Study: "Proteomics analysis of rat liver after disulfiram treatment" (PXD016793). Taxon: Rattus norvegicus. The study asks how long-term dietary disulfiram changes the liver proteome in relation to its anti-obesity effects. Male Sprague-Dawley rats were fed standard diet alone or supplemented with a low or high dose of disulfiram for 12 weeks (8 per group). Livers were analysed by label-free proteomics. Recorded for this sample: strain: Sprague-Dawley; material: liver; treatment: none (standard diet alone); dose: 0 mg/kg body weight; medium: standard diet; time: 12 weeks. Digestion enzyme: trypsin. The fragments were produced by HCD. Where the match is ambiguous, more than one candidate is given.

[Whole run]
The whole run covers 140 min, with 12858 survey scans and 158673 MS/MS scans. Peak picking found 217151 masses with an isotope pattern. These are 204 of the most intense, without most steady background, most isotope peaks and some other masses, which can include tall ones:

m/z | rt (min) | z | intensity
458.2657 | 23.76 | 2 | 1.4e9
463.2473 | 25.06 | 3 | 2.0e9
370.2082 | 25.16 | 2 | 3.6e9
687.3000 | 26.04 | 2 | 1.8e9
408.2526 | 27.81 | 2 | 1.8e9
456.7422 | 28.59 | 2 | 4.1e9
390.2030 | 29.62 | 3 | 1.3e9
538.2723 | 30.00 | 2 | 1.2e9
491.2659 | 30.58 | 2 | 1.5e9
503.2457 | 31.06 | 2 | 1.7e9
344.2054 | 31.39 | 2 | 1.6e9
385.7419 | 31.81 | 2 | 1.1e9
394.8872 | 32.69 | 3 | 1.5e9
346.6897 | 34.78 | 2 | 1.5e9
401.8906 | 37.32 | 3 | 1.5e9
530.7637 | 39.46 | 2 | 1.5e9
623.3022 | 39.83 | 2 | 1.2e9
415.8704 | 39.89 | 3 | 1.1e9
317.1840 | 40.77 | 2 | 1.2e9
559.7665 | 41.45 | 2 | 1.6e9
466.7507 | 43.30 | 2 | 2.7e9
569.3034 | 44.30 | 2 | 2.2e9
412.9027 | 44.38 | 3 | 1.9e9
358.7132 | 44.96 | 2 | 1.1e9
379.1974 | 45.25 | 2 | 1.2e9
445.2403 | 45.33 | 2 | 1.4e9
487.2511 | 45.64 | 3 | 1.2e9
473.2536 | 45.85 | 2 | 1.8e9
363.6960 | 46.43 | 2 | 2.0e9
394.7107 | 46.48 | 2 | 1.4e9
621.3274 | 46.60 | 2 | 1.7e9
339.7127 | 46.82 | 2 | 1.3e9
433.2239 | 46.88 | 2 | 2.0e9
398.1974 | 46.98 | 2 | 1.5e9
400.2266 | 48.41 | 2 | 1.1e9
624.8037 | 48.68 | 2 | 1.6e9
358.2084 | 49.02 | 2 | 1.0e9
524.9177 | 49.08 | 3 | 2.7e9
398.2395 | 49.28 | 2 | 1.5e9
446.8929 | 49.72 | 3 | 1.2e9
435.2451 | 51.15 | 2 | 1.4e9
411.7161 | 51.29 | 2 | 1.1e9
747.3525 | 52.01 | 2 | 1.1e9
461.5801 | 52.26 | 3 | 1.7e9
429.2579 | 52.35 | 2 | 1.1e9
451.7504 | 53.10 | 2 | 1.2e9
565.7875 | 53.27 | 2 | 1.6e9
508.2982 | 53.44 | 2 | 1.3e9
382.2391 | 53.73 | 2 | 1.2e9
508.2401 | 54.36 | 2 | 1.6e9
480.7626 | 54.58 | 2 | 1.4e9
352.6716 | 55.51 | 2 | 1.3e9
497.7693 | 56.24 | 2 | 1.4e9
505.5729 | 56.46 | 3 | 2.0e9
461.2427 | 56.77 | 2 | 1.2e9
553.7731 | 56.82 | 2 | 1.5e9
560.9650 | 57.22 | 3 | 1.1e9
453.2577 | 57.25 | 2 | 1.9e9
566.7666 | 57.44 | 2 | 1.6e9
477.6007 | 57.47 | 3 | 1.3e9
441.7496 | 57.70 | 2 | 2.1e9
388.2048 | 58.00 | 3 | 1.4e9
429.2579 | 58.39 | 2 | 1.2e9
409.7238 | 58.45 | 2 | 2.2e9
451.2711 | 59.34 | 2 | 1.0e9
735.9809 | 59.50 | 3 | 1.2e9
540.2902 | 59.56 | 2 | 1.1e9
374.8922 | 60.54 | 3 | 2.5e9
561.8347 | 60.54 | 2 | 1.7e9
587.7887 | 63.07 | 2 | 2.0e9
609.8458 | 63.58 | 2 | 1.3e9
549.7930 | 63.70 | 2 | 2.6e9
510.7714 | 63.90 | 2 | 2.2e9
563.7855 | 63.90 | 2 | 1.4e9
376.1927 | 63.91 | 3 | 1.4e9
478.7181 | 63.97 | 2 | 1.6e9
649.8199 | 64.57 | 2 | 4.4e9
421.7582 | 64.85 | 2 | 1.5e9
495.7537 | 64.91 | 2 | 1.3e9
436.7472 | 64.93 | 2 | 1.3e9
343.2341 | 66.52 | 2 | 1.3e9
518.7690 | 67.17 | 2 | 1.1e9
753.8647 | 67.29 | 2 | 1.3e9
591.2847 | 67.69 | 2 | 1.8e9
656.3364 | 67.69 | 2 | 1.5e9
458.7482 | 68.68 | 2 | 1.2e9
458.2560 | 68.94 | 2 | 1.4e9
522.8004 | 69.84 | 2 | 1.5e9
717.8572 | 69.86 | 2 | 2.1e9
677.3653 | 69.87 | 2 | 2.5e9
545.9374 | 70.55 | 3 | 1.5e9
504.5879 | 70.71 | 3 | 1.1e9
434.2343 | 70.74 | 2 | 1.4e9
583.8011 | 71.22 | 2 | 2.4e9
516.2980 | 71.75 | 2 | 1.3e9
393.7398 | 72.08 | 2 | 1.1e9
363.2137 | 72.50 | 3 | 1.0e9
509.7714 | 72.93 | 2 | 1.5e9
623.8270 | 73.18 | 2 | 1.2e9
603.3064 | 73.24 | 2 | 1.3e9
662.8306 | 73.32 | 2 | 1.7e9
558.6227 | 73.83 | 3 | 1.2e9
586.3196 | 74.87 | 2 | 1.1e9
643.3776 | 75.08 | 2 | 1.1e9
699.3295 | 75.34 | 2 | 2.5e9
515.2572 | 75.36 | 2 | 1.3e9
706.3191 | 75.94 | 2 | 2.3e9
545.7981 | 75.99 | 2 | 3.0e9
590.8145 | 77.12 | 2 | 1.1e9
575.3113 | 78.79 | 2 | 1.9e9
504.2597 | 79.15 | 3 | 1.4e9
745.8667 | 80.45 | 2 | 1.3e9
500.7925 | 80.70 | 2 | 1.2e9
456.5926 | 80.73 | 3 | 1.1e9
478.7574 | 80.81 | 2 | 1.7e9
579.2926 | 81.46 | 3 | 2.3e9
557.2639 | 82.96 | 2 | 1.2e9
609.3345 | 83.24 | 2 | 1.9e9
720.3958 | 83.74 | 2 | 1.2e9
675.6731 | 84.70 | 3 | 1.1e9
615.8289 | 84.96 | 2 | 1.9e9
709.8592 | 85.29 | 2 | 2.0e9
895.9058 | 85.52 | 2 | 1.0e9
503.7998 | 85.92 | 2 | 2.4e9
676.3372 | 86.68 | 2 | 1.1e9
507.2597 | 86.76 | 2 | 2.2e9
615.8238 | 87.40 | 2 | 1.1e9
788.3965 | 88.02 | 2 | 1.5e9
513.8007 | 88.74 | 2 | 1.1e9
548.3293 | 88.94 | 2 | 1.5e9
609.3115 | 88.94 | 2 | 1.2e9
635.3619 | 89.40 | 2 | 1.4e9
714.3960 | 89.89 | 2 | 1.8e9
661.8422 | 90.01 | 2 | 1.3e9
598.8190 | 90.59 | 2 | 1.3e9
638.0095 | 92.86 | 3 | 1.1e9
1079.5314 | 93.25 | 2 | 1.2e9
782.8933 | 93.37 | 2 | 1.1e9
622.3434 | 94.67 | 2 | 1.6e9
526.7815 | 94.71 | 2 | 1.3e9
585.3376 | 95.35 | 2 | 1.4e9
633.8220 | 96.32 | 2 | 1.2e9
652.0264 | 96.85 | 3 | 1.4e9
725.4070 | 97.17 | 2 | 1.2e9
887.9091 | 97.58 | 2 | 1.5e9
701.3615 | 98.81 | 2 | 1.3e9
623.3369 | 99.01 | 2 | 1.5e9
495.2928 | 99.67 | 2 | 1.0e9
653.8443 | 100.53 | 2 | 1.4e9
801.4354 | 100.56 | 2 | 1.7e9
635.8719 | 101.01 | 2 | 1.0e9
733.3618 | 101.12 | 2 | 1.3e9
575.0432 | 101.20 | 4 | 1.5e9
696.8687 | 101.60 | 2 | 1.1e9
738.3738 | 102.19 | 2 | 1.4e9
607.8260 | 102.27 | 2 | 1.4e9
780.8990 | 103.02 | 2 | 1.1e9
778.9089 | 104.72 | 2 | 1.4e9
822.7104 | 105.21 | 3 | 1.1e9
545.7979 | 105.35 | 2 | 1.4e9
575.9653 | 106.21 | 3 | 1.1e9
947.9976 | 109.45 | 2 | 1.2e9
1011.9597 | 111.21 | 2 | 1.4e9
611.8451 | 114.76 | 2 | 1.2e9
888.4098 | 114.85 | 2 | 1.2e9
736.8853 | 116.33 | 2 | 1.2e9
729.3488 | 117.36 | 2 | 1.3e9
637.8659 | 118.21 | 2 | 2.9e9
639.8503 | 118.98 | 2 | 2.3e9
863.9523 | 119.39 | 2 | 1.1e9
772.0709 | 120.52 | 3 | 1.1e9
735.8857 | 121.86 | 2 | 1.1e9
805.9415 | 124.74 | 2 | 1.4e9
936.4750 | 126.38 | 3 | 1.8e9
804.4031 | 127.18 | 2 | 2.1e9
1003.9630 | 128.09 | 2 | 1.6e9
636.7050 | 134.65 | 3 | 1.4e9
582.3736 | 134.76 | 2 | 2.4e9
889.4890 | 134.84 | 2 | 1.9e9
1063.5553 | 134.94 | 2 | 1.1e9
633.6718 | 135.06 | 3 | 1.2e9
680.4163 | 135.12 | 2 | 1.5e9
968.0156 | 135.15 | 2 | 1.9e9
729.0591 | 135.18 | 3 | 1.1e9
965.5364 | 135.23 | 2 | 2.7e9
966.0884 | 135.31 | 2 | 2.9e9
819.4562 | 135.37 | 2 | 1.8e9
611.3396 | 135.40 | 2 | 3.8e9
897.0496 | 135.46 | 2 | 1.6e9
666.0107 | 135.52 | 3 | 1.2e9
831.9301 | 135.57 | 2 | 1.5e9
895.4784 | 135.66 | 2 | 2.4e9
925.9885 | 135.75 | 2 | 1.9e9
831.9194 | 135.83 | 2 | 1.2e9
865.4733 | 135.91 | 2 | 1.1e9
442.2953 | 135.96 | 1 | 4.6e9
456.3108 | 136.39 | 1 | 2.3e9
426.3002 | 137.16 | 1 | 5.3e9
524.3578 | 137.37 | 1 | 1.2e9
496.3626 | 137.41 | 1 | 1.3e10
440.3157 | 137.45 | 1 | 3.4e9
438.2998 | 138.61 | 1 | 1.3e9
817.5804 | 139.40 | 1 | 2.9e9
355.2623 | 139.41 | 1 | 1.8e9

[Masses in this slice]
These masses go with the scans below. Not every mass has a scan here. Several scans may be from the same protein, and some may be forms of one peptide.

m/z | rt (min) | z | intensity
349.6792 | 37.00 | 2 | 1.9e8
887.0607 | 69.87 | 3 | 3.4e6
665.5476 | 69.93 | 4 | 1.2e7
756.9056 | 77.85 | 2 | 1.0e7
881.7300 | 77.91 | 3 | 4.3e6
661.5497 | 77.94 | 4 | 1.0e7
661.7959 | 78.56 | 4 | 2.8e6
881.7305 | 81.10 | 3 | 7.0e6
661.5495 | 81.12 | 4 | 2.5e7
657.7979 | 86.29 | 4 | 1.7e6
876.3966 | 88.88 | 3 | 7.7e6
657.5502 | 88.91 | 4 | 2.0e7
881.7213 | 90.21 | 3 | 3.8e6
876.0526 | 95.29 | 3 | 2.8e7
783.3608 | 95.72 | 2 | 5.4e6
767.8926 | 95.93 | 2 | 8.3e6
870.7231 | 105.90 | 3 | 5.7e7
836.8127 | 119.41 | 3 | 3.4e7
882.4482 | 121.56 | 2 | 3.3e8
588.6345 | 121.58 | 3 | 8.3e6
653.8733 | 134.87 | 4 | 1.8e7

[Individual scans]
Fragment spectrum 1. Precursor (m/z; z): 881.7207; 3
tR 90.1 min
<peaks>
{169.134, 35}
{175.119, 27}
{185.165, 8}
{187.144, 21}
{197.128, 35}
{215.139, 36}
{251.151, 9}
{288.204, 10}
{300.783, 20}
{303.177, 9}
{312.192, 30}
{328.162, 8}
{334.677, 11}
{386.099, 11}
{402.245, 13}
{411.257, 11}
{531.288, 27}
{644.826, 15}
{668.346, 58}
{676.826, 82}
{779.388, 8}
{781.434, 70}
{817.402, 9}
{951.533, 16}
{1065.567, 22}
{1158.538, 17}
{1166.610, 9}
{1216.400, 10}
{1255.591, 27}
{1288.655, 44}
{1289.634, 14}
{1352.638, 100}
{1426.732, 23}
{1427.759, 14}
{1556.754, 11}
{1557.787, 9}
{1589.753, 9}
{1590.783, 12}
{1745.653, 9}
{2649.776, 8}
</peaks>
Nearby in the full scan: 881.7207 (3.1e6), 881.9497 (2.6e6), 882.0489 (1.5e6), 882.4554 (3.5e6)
What each peak is: 175.12 y1 +R, 303.18 y2 +Q, 402.25 y3 +V, 531.29 y4 +E, 668.35 y5 +H, 334.68 y5++, 781.43 y6 +I, 951.53 y8 +AV, 1065.57 y9 +N, 1166.61 y10 +T, 1426.73 y12 +PY, 1557.79 y13 +M, 779.39 y13++, 1745.65 b15-H2O
Proposed peptide: C(+57.02)PEM(+15.99)TDQAHMPYTNAVIHEVQR
Conf.: 0.80
Could also be: n/a
Source protein: Cytochrome P450 2D10 (Cyp2d10, P12939) (or a close relative), if the peptide is right

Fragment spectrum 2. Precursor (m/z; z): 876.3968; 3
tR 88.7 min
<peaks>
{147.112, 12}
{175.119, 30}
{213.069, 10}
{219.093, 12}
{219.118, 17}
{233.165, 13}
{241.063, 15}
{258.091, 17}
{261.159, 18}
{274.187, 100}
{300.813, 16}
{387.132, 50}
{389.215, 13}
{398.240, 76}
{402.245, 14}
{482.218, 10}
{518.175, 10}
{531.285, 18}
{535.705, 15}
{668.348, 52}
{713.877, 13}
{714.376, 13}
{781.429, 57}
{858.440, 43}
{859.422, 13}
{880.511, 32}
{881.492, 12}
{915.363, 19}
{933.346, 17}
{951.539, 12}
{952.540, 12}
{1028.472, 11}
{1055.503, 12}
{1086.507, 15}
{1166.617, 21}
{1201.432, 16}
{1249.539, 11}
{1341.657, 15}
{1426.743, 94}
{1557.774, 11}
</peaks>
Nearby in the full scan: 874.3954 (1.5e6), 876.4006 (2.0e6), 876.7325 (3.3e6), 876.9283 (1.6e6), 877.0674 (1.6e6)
What each peak is: 175.12 y1 +R, 402.25 y3 +VQ, 531.29 y4 +E, 668.35 y5 +H, 781.43 y6 +I, 880.51 y7 +V, 951.54 y8 +A, 1166.62 y10 +TN, 1426.74 y12 +PY, 713.88 y12++, 1557.77 y13 +M, 1055.50 y18++, 258.09 b2 +C(+57.02)P, 387.13 b3 +E, 518.18 b4 +M, 933.35 b8, 535.71 b9++ +H, 1201.43 b10 +M, 915.36 b16-NH3++, 398.24 int NAVI, 714.38 y12++ iso1, 952.54 y8 iso1
Proposed peptide: C(+57.02)PEMTDQAHMPYTNAVIHEVQR
Conf.: 0.99
Could also be: n/a
Source protein: Cytochrome P450 2D10 (Cyp2d10, P12939) (or a close relative)

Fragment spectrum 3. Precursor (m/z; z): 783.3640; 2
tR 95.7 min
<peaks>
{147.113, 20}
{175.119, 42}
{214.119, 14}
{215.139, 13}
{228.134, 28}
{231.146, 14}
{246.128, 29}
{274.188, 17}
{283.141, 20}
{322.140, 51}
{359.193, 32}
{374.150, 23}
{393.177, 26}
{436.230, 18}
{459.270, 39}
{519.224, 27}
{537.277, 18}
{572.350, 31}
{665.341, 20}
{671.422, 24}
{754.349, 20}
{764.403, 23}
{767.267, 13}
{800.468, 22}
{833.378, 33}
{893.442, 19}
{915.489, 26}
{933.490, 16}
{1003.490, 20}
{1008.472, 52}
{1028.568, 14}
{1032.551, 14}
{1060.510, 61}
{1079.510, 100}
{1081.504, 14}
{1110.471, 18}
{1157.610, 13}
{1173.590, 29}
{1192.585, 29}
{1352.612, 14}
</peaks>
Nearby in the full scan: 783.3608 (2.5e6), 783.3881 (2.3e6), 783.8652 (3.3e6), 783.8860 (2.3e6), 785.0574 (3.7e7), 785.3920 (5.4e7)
What each peak is: 175.12 y1 +R, 274.19 y2 +V, 459.27 y4 +GQ, 572.35 y5 +I, 671.42 y6 +V, 800.47 y7 +E, 915.49 y8 +D, 1028.57 y9 +I, 228.13 b2 +VQ
Proposed peptide: VQQEIDEVIGQVR with an iron(III) ion in place of three protons (+52.911 Da); the site is not settled
Conf.: 0.90
Could also be: n/a
Source protein: Cytochrome P450 2D10 (Cyp2d10, P12939) (or a close relative)

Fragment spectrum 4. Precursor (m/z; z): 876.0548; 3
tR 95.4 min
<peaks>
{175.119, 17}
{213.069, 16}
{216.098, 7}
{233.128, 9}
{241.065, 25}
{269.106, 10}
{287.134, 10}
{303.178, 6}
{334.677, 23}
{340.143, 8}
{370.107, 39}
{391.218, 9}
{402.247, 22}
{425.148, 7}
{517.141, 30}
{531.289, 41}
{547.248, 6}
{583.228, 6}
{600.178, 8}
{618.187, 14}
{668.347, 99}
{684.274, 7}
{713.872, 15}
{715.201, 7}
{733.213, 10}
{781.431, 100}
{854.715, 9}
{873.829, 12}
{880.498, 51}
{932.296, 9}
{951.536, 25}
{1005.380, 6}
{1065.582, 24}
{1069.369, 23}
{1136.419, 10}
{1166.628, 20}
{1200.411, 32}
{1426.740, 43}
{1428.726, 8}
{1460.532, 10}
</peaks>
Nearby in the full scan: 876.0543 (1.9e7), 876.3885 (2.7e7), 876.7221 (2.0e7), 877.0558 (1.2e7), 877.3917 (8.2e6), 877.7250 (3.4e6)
Against scan 2, this peptide measures about 1.03 Da lighter. Shared peaks include scan 2's y4, y5, y6, y7, y8, y10, y12 and y12++. Moved by the same mass: that scan's b4 to 517.14, b10 to 1200.41.
What each peak is: 175.12 y1 +R, 303.18 y2 +Q, 402.25 y3 +V, 531.29 y4 +E, 668.35 y5 +H, 334.68 y5++, 781.43 y6 +I, 391.22 y6++, 880.50 y7 +V, 951.54 y8 +A, 1065.58 y9 +N, 1166.63 y10 +T, 1426.74 y12 +PY, 713.87 y12++, 241.07 b2 +C(+39.99)P, 370.11 b3 +E, 517.14 b4 +M(+15.99), 618.19 b5 +T, 733.21 b6 +D, 1069.37 b9 +QAH, 1200.41 b10 +M, 1460.53 b12 +PY, 873.83 b15++ +TNA, 600.18 b5-H2O, 715.20 b6-H2O, 1136.42 b10-CH4SO, 213.07 a2, 854.72 prec-CH4SO+++, 216.10 int TN, 269.11 int HM, 287.13 int TNA, 340.14 int AHM, 547.25 int PYTNA
Proposed peptide: C(+39.99)PEM(+15.99)TDQAHMPYTNAVIHEVQR
Conf.: 0.75
Could also be: n/a
Source protein: Cytochrome P450 2D10 (Cyp2d10, P12939) (or a close relative), if the peptide is right

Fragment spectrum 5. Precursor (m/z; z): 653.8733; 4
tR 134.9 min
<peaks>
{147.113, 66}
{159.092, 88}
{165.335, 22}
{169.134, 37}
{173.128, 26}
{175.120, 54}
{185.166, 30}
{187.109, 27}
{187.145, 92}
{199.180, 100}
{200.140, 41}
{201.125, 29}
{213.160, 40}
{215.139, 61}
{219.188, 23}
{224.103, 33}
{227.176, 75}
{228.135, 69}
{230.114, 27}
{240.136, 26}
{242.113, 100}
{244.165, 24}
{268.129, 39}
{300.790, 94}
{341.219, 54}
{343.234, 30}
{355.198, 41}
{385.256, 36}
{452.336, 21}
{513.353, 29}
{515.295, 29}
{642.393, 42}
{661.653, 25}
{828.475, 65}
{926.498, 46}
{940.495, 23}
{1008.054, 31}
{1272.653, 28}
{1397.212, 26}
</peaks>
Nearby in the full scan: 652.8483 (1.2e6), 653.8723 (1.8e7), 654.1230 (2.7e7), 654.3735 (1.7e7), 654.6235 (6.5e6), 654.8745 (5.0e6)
What each peak is: 175.12 y1 +R, 385.26 y3 +PL, 513.35 y4 +K, 642.39 y5 +E, 828.48 y6 +W, 1272.65 y10, 242.11 b3-H2O, 355.20 b4-H2O, 341.22 int IIN, 159.09 immonium W
Proposed peptide: GTTLIINLSSVLKDETVWEKPLR
Conf.: 0.90
Could also be: n/a
Source protein: Cytochrome P450 2D10 (Cyp2d10, P12939) (or a close relative)

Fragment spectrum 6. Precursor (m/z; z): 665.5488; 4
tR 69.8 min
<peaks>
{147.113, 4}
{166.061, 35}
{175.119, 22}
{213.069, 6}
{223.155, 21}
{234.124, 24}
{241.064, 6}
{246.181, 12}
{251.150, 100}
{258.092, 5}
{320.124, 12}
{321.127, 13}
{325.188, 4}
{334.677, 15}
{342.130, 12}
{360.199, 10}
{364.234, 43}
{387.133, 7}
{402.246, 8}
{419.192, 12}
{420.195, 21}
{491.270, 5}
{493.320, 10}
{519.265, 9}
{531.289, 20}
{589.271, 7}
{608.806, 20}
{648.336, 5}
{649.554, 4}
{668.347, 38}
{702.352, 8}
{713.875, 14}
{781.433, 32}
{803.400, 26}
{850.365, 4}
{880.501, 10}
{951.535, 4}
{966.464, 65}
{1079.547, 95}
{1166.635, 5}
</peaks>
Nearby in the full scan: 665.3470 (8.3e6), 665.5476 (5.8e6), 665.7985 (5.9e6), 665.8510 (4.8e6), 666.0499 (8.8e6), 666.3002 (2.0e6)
Against scan 2, the neutral mass is about 32.00 Da heavier. Shared peaks include scan 2's y3, y4, y5, y6, y7, y8, y10 and y12++.
What each peak is: 175.12 y1 +R, 402.25 y3 +VQ, 531.29 y4 +E, 668.35 y5 +H, 334.68 y5++, 781.43 y6 +I, 880.50 y7 +V, 951.54 y8 +A, 1166.64 y10 +TN, 713.88 y12++ +PY, 258.09 b2 +C(+57.02)P, 387.13 b3 +E
Proposed peptide: C(+57.02)PEM(+15.99)TDQAHM(+15.99)PYTNAVIHEVQR
Conf.: 0.99
Could also be: n/a
Source protein: Cytochrome P450 2D10 (Cyp2d10, P12939) (or a close relative)

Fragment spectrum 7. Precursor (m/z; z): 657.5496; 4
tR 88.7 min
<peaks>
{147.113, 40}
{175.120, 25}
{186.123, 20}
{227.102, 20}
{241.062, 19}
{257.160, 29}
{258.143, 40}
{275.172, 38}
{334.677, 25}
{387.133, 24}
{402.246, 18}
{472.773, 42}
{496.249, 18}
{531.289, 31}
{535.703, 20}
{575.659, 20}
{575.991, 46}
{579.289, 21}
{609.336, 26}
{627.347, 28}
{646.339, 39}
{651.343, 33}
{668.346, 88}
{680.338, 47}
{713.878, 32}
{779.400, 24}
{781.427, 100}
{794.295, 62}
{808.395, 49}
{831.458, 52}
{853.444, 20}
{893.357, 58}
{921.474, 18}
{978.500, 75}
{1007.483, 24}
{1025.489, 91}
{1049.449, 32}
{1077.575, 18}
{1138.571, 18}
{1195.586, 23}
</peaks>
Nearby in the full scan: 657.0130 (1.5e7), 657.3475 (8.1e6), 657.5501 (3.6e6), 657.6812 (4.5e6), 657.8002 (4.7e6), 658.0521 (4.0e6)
The same neutral mass as scan 2, at another charge and at about the same time. Recurring here: that scan's b3, b9++, y1, y3, y4, y5, y6 and y12++.
What each peak is: 175.12 y1 +R, 402.25 y3 +VQ, 531.29 y4 +E, 668.35 y5 +H, 334.68 y5++, 781.43 y6 +I, 713.88 y12++, 779.40 y13++ +M, 387.13 b3 +C(+57.02)PE, 535.70 b9++
Proposed peptide: C(+57.02)PEMTDQAHMPYTNAVIHEVQR
Conf.: 0.90
Could also be: n/a
Source protein: Cytochrome P450 2D10 (Cyp2d10, P12939) (or a close relative)
Probable second peptide in the scan: EDLRLPEGDLGKEIEQK, charge 3, m/z 657.01; its peaks: 147.11 y1, 275.17 y2, 627.35 b5, 646.34 y5, 831.46 y7, 853.44 b7, 1025.49 b9, 1138.57 b10

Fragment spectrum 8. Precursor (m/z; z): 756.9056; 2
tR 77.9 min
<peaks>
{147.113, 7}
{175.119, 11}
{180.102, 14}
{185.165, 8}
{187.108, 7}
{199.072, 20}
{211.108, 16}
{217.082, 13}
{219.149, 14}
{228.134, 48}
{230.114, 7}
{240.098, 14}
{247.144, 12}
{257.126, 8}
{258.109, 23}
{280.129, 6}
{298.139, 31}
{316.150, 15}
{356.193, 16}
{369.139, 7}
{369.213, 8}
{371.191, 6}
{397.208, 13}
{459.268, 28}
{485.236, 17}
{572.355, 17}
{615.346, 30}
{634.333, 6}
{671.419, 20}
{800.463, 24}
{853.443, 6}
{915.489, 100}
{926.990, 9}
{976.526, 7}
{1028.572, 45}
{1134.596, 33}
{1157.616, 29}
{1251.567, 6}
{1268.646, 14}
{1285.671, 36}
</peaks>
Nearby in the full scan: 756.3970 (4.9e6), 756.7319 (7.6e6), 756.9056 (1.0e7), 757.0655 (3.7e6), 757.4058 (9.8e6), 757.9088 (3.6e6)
Relative to scan 3, the neutral mass is about 52.92 Da lighter. The peaks in common include scan 3's b2, y1, y4, y5, y6, y7, y8 and y9.
What each peak is: 175.12 y1 +R, 459.27 y4 +GQV, 572.36 y5 +I, 671.42 y6 +V, 800.46 y7 +E, 915.49 y8 +D, 1028.57 y9 +I, 1157.62 y10 +E, 1285.67 y11 +Q, 228.13 b2 +VQ, 356.19 b3 +Q, 485.24 b4 +E, 1268.65 y11-NH3, 634.33 y11-H2O++, 211.11 b2-NH3, 230.11 int QE-CO, 240.10 int QE-H2O, 257.13 int QQ, 258.11 int QE, 371.19 int QEI
Proposed peptide: VQQEIDEVIGQVR
Conf.: 0.99
Could also be: n/a
Source protein: Cytochrome P450 2D10 (Cyp2d10, P12939) (or a close relative)

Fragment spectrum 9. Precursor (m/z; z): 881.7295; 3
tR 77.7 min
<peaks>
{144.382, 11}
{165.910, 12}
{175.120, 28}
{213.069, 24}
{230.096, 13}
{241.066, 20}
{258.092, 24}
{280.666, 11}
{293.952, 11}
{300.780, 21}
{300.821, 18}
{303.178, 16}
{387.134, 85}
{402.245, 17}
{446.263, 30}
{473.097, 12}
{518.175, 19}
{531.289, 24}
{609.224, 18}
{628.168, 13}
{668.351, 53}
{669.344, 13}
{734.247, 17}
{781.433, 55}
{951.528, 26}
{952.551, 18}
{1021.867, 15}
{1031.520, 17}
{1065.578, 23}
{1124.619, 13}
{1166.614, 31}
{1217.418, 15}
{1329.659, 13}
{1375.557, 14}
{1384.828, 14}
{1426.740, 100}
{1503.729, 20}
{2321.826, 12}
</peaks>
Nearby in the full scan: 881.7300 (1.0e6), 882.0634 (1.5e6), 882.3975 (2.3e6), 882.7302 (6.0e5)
Compared with scan 6, the neutral mass is about 16.00 Da lighter. The peaks in common include scan 6's b3, y1, y3, y4, y5, y6, y8 and y10.
What each peak is: 175.12 y1 +R, 303.18 y2 +Q, 402.25 y3 +V, 531.29 y4 +E, 668.35 y5 +H, 781.43 y6 +I, 951.53 y8 +AV, 1065.58 y9 +N, 1166.61 y10 +T, 1426.74 y12 +PY, 258.09 b2 +C(+57.02)P, 387.13 b3 +E, 518.18 b4 +M, 734.25 b6 +TD, 609.22 b10++, 230.10 a2
Proposed peptide: C(+57.02)PEMTDQAHM(+15.99)PYTNAVIHEVQR
Conf.: 0.98
Could also be: n/a
Source protein: Cytochrome P450 2D10 (Cyp2d10, P12939) (or a close relative)

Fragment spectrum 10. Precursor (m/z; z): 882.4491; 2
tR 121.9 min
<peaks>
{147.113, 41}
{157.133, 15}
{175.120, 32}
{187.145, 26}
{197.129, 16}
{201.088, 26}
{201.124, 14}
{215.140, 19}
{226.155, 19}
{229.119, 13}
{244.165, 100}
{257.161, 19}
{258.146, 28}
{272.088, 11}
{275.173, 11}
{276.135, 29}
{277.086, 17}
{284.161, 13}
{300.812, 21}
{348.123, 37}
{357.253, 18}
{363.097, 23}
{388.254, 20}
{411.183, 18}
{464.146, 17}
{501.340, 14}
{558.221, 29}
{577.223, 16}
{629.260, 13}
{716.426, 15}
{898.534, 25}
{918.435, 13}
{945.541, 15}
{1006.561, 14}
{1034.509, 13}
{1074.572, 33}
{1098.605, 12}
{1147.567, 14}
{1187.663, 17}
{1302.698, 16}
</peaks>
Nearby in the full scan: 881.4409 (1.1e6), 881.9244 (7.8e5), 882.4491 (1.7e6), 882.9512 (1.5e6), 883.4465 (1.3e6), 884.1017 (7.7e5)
What each peak is: 147.11 y1 +K, 244.17 y2 +P, 357.25 y3 +I, 945.54 y8, 1074.57 y9 +E, 1187.66 y10 +I, 1302.70 y11 +D, 215.14 b2 +IT, 577.22 b5 +SC(+57.02)D, 918.44 b8 +IEV, 226.16 y2-H2O, 197.13 b2-H2O, 284.16 b3-H2O, 187.15 a2, 363.10 int SC(+57.02)D, 464.15 int TSC(+57.02)D
Proposed peptide: ITSC(+57.02)DIEVQDFVIPK
Conf.: 0.99
Could also be: n/a
Source protein: Cytochrome P450 2D10 (Cyp2d10, P12939)

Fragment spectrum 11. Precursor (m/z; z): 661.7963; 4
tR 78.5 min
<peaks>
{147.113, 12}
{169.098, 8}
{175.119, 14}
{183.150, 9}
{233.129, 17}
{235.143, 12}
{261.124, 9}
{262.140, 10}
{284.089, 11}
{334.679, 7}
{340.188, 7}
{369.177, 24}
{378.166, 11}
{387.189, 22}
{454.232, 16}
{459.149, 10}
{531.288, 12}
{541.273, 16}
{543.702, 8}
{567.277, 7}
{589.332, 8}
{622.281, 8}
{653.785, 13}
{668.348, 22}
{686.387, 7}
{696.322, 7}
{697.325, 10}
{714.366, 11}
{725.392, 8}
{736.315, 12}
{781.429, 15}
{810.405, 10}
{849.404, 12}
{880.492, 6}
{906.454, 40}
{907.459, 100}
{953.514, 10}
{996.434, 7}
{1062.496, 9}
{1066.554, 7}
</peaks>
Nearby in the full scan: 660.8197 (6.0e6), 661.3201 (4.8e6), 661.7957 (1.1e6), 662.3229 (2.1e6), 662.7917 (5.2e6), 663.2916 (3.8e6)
Against scan 9, this peptide measures about 0.99 Da heavier. The peaks in common include scan 9's y1, y4, y5 and y6. Shifted by that mass: that scan's y9 to 1066.55.
What each peak is: 175.12 y1 +R, 531.29 y4 +EVQ, 668.35 y5 +H, 334.68 y5++, 781.43 y6 +I, 880.49 y7 +V, 1066.55 y9 +N(+0.98)A, 714.37 y12++ +PYT, 543.70 b9++
Proposed peptide: C(+57.02)PEM(+15.99)TDQAHMPYTN(+0.98)AVIHEVQR
Conf.: 0.65
Could also be: C(+57.02)PEMTDQAHM(+15.99)PYTN(+0.98)AVIHEVQR (0.20)
Source protein: Cytochrome P450 2D10 (Cyp2d10, P12939) (or a close relative)

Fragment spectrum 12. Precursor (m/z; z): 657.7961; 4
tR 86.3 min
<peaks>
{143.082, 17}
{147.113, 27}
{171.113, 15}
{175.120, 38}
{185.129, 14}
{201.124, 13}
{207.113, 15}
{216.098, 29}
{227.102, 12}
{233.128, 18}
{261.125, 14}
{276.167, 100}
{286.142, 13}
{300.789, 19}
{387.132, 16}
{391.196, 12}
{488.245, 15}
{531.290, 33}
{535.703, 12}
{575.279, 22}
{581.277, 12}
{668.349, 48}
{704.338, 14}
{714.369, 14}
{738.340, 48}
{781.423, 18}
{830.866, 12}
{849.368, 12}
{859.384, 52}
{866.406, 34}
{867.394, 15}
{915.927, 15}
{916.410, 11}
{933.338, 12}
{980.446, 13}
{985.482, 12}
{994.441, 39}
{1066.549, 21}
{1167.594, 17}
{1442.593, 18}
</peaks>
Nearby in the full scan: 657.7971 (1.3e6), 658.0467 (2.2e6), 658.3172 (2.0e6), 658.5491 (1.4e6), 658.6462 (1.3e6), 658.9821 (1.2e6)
Against scan 7, this peptide measures about 0.99 Da heavier. Shared peaks include scan 7's b3, b9++, y1, y4, y5 and y6. Shifted by that mass, divided by the ion's charge: that scan's y12++ to 714.37.
What each peak is: 175.12 y1 +R, 531.29 y4 +EVQ, 668.35 y5 +H, 781.42 y6 +I, 1066.55 y9 +N(+0.98)AV, 1167.59 y10 +T, 714.37 y12++ +PY, 704.34 y18+++, 387.13 b3 +C(+57.02)PE, 933.34 b8, 535.70 b9++ +H, 286.14 int N(+0.98)AV
Proposed peptide: C(+57.02)PEMTDQAHMPYTN(+0.98)AVIHEVQR
Conf.: 0.95
Could also be: n/a
Source protein: Cytochrome P450 2D10 (Cyp2d10, P12939) (or a close relative)

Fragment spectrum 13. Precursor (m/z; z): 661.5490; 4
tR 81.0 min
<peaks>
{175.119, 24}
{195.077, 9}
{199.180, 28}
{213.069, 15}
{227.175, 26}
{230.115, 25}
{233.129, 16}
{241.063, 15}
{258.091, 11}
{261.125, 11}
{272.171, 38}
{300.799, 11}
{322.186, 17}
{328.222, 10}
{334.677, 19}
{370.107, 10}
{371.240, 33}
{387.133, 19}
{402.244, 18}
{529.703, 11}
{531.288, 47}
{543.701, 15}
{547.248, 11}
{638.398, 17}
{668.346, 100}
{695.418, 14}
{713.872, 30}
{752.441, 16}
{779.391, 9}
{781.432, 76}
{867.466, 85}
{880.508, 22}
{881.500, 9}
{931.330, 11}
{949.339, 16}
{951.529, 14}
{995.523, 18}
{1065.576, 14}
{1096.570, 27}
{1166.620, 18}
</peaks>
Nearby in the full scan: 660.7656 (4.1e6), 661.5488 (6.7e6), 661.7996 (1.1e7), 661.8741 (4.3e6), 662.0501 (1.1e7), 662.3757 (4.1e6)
Same neutral mass as scan 9, in a different charge state, but 3 min later. A modification may sit on another residue here, which would move the fragments between the two sites. The peaks in common include that scan's y1, y3, y4, y5, y6, y8, y9 and y10.
What each peak is: 175.12 y1 +R, 402.24 y3 +VQ, 531.29 y4 +E, 668.35 y5 +H, 334.68 y5++, 781.43 y6 +I, 880.51 y7 +V, 951.53 y8 +A, 1065.58 y9 +N, 1166.62 y10 +T, 713.87 y12++ +PY, 779.39 y13++ +M, 258.09 b2 +C(+57.02)P, 387.13 b3 +E, 949.34 b8, 543.70 b9++ +H, 931.33 b8-H2O, 233.13 int PY-CO, 261.13 int PY, 547.25 int PYTNA
Proposed peptide: C(+57.02)PEM(+15.99)TDQAHMPYTNAVIHEVQR
Conf.: 0.95
Could also be: n/a
Source protein: Cytochrome P450 2D10 (Cyp2d10, P12939) (or a close relative)
Probable second peptide in the scan: LLTQDGGPAVVPR, charge 2, m/z 661.87; its peaks: 227.18 b2, 272.17 y2, 328.22 b3, 371.24 y3, 638.40 y6, 695.42 y7, 752.44 y8, 867.47 y9, 995.52 y10, 1096.57 y11

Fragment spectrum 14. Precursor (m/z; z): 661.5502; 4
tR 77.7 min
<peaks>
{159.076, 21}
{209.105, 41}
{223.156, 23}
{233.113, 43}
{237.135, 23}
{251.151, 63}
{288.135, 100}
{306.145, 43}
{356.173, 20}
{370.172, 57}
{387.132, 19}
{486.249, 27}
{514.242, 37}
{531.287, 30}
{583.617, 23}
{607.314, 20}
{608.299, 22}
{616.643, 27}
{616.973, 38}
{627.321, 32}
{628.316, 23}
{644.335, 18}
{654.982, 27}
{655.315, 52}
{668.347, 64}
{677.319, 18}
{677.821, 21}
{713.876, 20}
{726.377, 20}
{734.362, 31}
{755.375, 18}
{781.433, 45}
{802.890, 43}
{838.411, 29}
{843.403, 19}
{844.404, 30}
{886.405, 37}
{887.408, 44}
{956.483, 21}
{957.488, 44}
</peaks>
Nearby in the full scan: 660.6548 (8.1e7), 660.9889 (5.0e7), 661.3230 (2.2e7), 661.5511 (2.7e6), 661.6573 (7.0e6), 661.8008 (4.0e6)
What each peak is: 531.29 y4, 668.35 y5 +H, 781.43 y6 +I, 713.88 y12++, 387.13 b3 +C(+57.02)PE
Proposed peptide: C(+57.02)PEMTDQAHM(+15.99)PYTNAVIHEVQR
Conf.: 0.35
Could also be: C(+57.02)PEM(+15.99)TDQAHMPYTNAVIHEVQR (0.20)
Source protein: Cytochrome P450 2D10 (Cyp2d10, P12939) (or a close relative), if the peptide is right

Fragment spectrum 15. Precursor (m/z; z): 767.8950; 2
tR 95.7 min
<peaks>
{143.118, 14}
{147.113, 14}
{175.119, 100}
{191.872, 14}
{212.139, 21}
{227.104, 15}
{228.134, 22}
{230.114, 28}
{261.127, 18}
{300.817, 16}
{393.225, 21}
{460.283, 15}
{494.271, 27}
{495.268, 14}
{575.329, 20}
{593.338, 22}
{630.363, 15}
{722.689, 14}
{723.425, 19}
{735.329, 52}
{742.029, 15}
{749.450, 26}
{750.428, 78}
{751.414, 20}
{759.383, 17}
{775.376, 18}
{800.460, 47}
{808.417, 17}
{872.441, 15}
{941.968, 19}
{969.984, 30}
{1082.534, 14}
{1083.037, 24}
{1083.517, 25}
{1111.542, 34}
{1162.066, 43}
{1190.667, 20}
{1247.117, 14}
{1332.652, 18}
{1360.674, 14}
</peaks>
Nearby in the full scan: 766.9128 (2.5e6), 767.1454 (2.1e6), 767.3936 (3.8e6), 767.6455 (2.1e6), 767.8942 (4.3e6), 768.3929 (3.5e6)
What each peak is: none made
Proposed peptide: unidentified

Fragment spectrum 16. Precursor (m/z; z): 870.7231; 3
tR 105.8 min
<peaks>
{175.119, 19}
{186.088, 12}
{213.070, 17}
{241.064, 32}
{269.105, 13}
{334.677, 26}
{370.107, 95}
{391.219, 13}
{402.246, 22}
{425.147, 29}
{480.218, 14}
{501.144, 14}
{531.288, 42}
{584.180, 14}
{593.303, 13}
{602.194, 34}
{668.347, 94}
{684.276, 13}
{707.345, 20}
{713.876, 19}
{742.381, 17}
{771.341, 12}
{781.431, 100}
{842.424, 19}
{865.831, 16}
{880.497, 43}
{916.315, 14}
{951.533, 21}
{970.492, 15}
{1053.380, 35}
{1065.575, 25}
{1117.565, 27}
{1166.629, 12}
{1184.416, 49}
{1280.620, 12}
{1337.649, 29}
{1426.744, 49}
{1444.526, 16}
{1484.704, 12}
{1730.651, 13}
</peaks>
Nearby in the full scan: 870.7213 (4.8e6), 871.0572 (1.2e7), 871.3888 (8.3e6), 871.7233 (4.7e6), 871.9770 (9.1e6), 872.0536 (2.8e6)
Relative to scan 2, the neutral mass is about 17.02 Da lighter. Shared peaks include that scan's y4, y5, y6, y7, y8, y10, y12 and y12++. Shifted by that mass: scan 2's b2 to 241.06, b3 to 370.11, b4 to 501.14, b8 to 916.32, b10 to 1184.42.
What each peak is: 175.12 y1 +R, 402.25 y3 +VQ, 531.29 y4 +E, 668.35 y5 +H, 334.68 y5++, 781.43 y6 +I, 391.22 y6++, 880.50 y7 +V, 951.53 y8 +A, 1065.58 y9 +N, 1166.63 y10 +T, 1426.74 y12 +PY, 713.88 y12++, 241.06 b2 +C(+39.99)P, 370.11 b3 +E, 501.14 b4 +M, 602.19 b5 +T, 916.32 b8 +DQA, 1053.38 b9 +H, 1184.42 b10 +M, 1444.53 b12 +PY, 1730.65 b15 +TNA, 865.83 b15++, 584.18 b5-H2O, 213.07 a2, 186.09 int NA, 269.11 int HM
Proposed peptide: C(+39.99)PEMTDQAHMPYTNAVIHEVQR
Conf.: 0.75
Could also be: n/a
Source protein: Cytochrome P450 2D10 (Cyp2d10, P12939) (or a close relative), if the peptide is right

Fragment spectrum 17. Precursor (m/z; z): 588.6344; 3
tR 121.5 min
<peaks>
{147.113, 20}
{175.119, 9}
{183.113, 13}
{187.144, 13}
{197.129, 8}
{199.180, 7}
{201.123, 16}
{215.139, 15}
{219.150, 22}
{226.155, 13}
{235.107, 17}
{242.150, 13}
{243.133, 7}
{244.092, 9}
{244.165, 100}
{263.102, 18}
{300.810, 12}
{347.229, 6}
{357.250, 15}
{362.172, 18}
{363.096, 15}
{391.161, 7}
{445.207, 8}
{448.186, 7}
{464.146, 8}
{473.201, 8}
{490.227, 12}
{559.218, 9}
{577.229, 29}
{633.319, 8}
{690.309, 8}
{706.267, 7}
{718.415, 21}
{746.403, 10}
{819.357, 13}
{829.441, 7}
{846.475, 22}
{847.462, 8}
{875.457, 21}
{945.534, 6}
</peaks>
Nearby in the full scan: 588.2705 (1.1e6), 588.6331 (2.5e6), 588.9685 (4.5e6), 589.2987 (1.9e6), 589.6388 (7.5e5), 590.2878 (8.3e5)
The same neutral mass as scan 10, in a different charge state and at about the same time. The peaks in common include that scan's b2, b5, y1, y2, y3 and y8.
What each peak is: 147.11 y1 +K, 244.17 y2 +P, 357.25 y3 +I, 718.42 y6 +DFV, 846.48 y7 +Q, 945.53 y8 +V, 215.14 b2 +IT, 577.23 b5 +SC(+57.02)D, 690.31 b6 +I, 819.36 b7 +E, 226.16 y2-H2O, 829.44 y7-NH3, 197.13 b2-H2O, 559.22 b5-H2O, 187.14 a2, 235.11 int DF-CO, 243.13 int IE, 244.09 int QD, 263.10 int DF, 362.17 int DFV, 363.10 int SC(+57.02)D, 391.16 int QDF, 464.15 int TSC(+57.02)D, 490.23 int VQDF
Proposed peptide: ITSC(+57.02)DIEVQDFVIPK
Conf.: 0.99
Could also be: n/a
Source protein: Cytochrome P450 2D10 (Cyp2d10, P12939)

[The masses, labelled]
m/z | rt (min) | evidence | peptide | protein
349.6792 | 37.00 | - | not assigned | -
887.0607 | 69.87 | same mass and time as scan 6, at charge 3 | C(+57.02)PEM(+15.99)TDQAHM(+15.99)PYTNAVIHEVQR | Cyp2d10 (or a close relative)
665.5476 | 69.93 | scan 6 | C(+57.02)PEM(+15.99)TDQAHM(+15.99)PYTNAVIHEVQR | Cyp2d10 (or a close relative)
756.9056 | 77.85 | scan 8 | VQQEIDEVIGQVR | Cyp2d10 (or a close relative)
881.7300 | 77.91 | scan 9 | C(+57.02)PEMTDQAHM(+15.99)PYTNAVIHEVQR | Cyp2d10 (or a close relative)
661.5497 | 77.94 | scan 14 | C(+57.02)PEMTDQAHM(+15.99)PYTNAVIHEVQR (only a guess) | Cyp2d10 (or a close relative), if the peptide is right
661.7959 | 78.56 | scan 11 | C(+57.02)PEM(+15.99)TDQAHMPYTN(+0.98)AVIHEVQR (site uncertain) | Cyp2d10 (or a close relative)
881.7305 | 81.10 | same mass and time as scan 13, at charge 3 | C(+57.02)PEM(+15.99)TDQAHMPYTNAVIHEVQR | Cyp2d10 (or a close relative)
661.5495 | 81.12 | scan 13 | C(+57.02)PEM(+15.99)TDQAHMPYTNAVIHEVQR | Cyp2d10 (or a close relative)
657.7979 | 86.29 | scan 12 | C(+57.02)PEMTDQAHMPYTN(+0.98)AVIHEVQR | Cyp2d10 (or a close relative)
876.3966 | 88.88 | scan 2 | C(+57.02)PEMTDQAHMPYTNAVIHEVQR | Cyp2d10 (or a close relative)
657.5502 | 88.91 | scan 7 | C(+57.02)PEMTDQAHMPYTNAVIHEVQR | Cyp2d10 (or a close relative)
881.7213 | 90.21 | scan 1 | C(+57.02)PEM(+15.99)TDQAHMPYTNAVIHEVQR (uncertain) | Cyp2d10 (or a close relative), if the peptide is right
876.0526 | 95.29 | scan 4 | C(+39.99)PEM(+15.99)TDQAHMPYTNAVIHEVQR (uncertain) | Cyp2d10 (or a close relative), if the peptide is right
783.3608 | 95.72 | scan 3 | VQQEIDEVIGQVR with an iron(III) ion in place of three protons (+52.911 Da) (unlocalised) | Cyp2d10 (or a close relative)
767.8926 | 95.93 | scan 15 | not assigned | -
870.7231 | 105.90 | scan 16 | C(+39.99)PEMTDQAHMPYTNAVIHEVQR (uncertain) | Cyp2d10 (or a close relative), if the peptide is right
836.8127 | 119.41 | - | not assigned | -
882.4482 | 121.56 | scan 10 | ITSC(+57.02)DIEVQDFVIPK | Cyp2d10
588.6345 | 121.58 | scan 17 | ITSC(+57.02)DIEVQDFVIPK | Cyp2d10
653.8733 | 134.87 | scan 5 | GTTLIINLSSVLKDETVWEKPLR | Cyp2d10 (or a close relative)

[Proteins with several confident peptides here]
- Scans 2, 3, 5, 6, 7, 8, 9, 10, 11, 12, 13 and 17: 4 peptides of Cytochrome P450 2D10 (Cyp2d10, P12939). These scans cover residues 334-368 and 380-417 of its 504 residues. 3 of the peptides could also come from a close relative. Scans 1, 4, 14 and 16 may belong here too.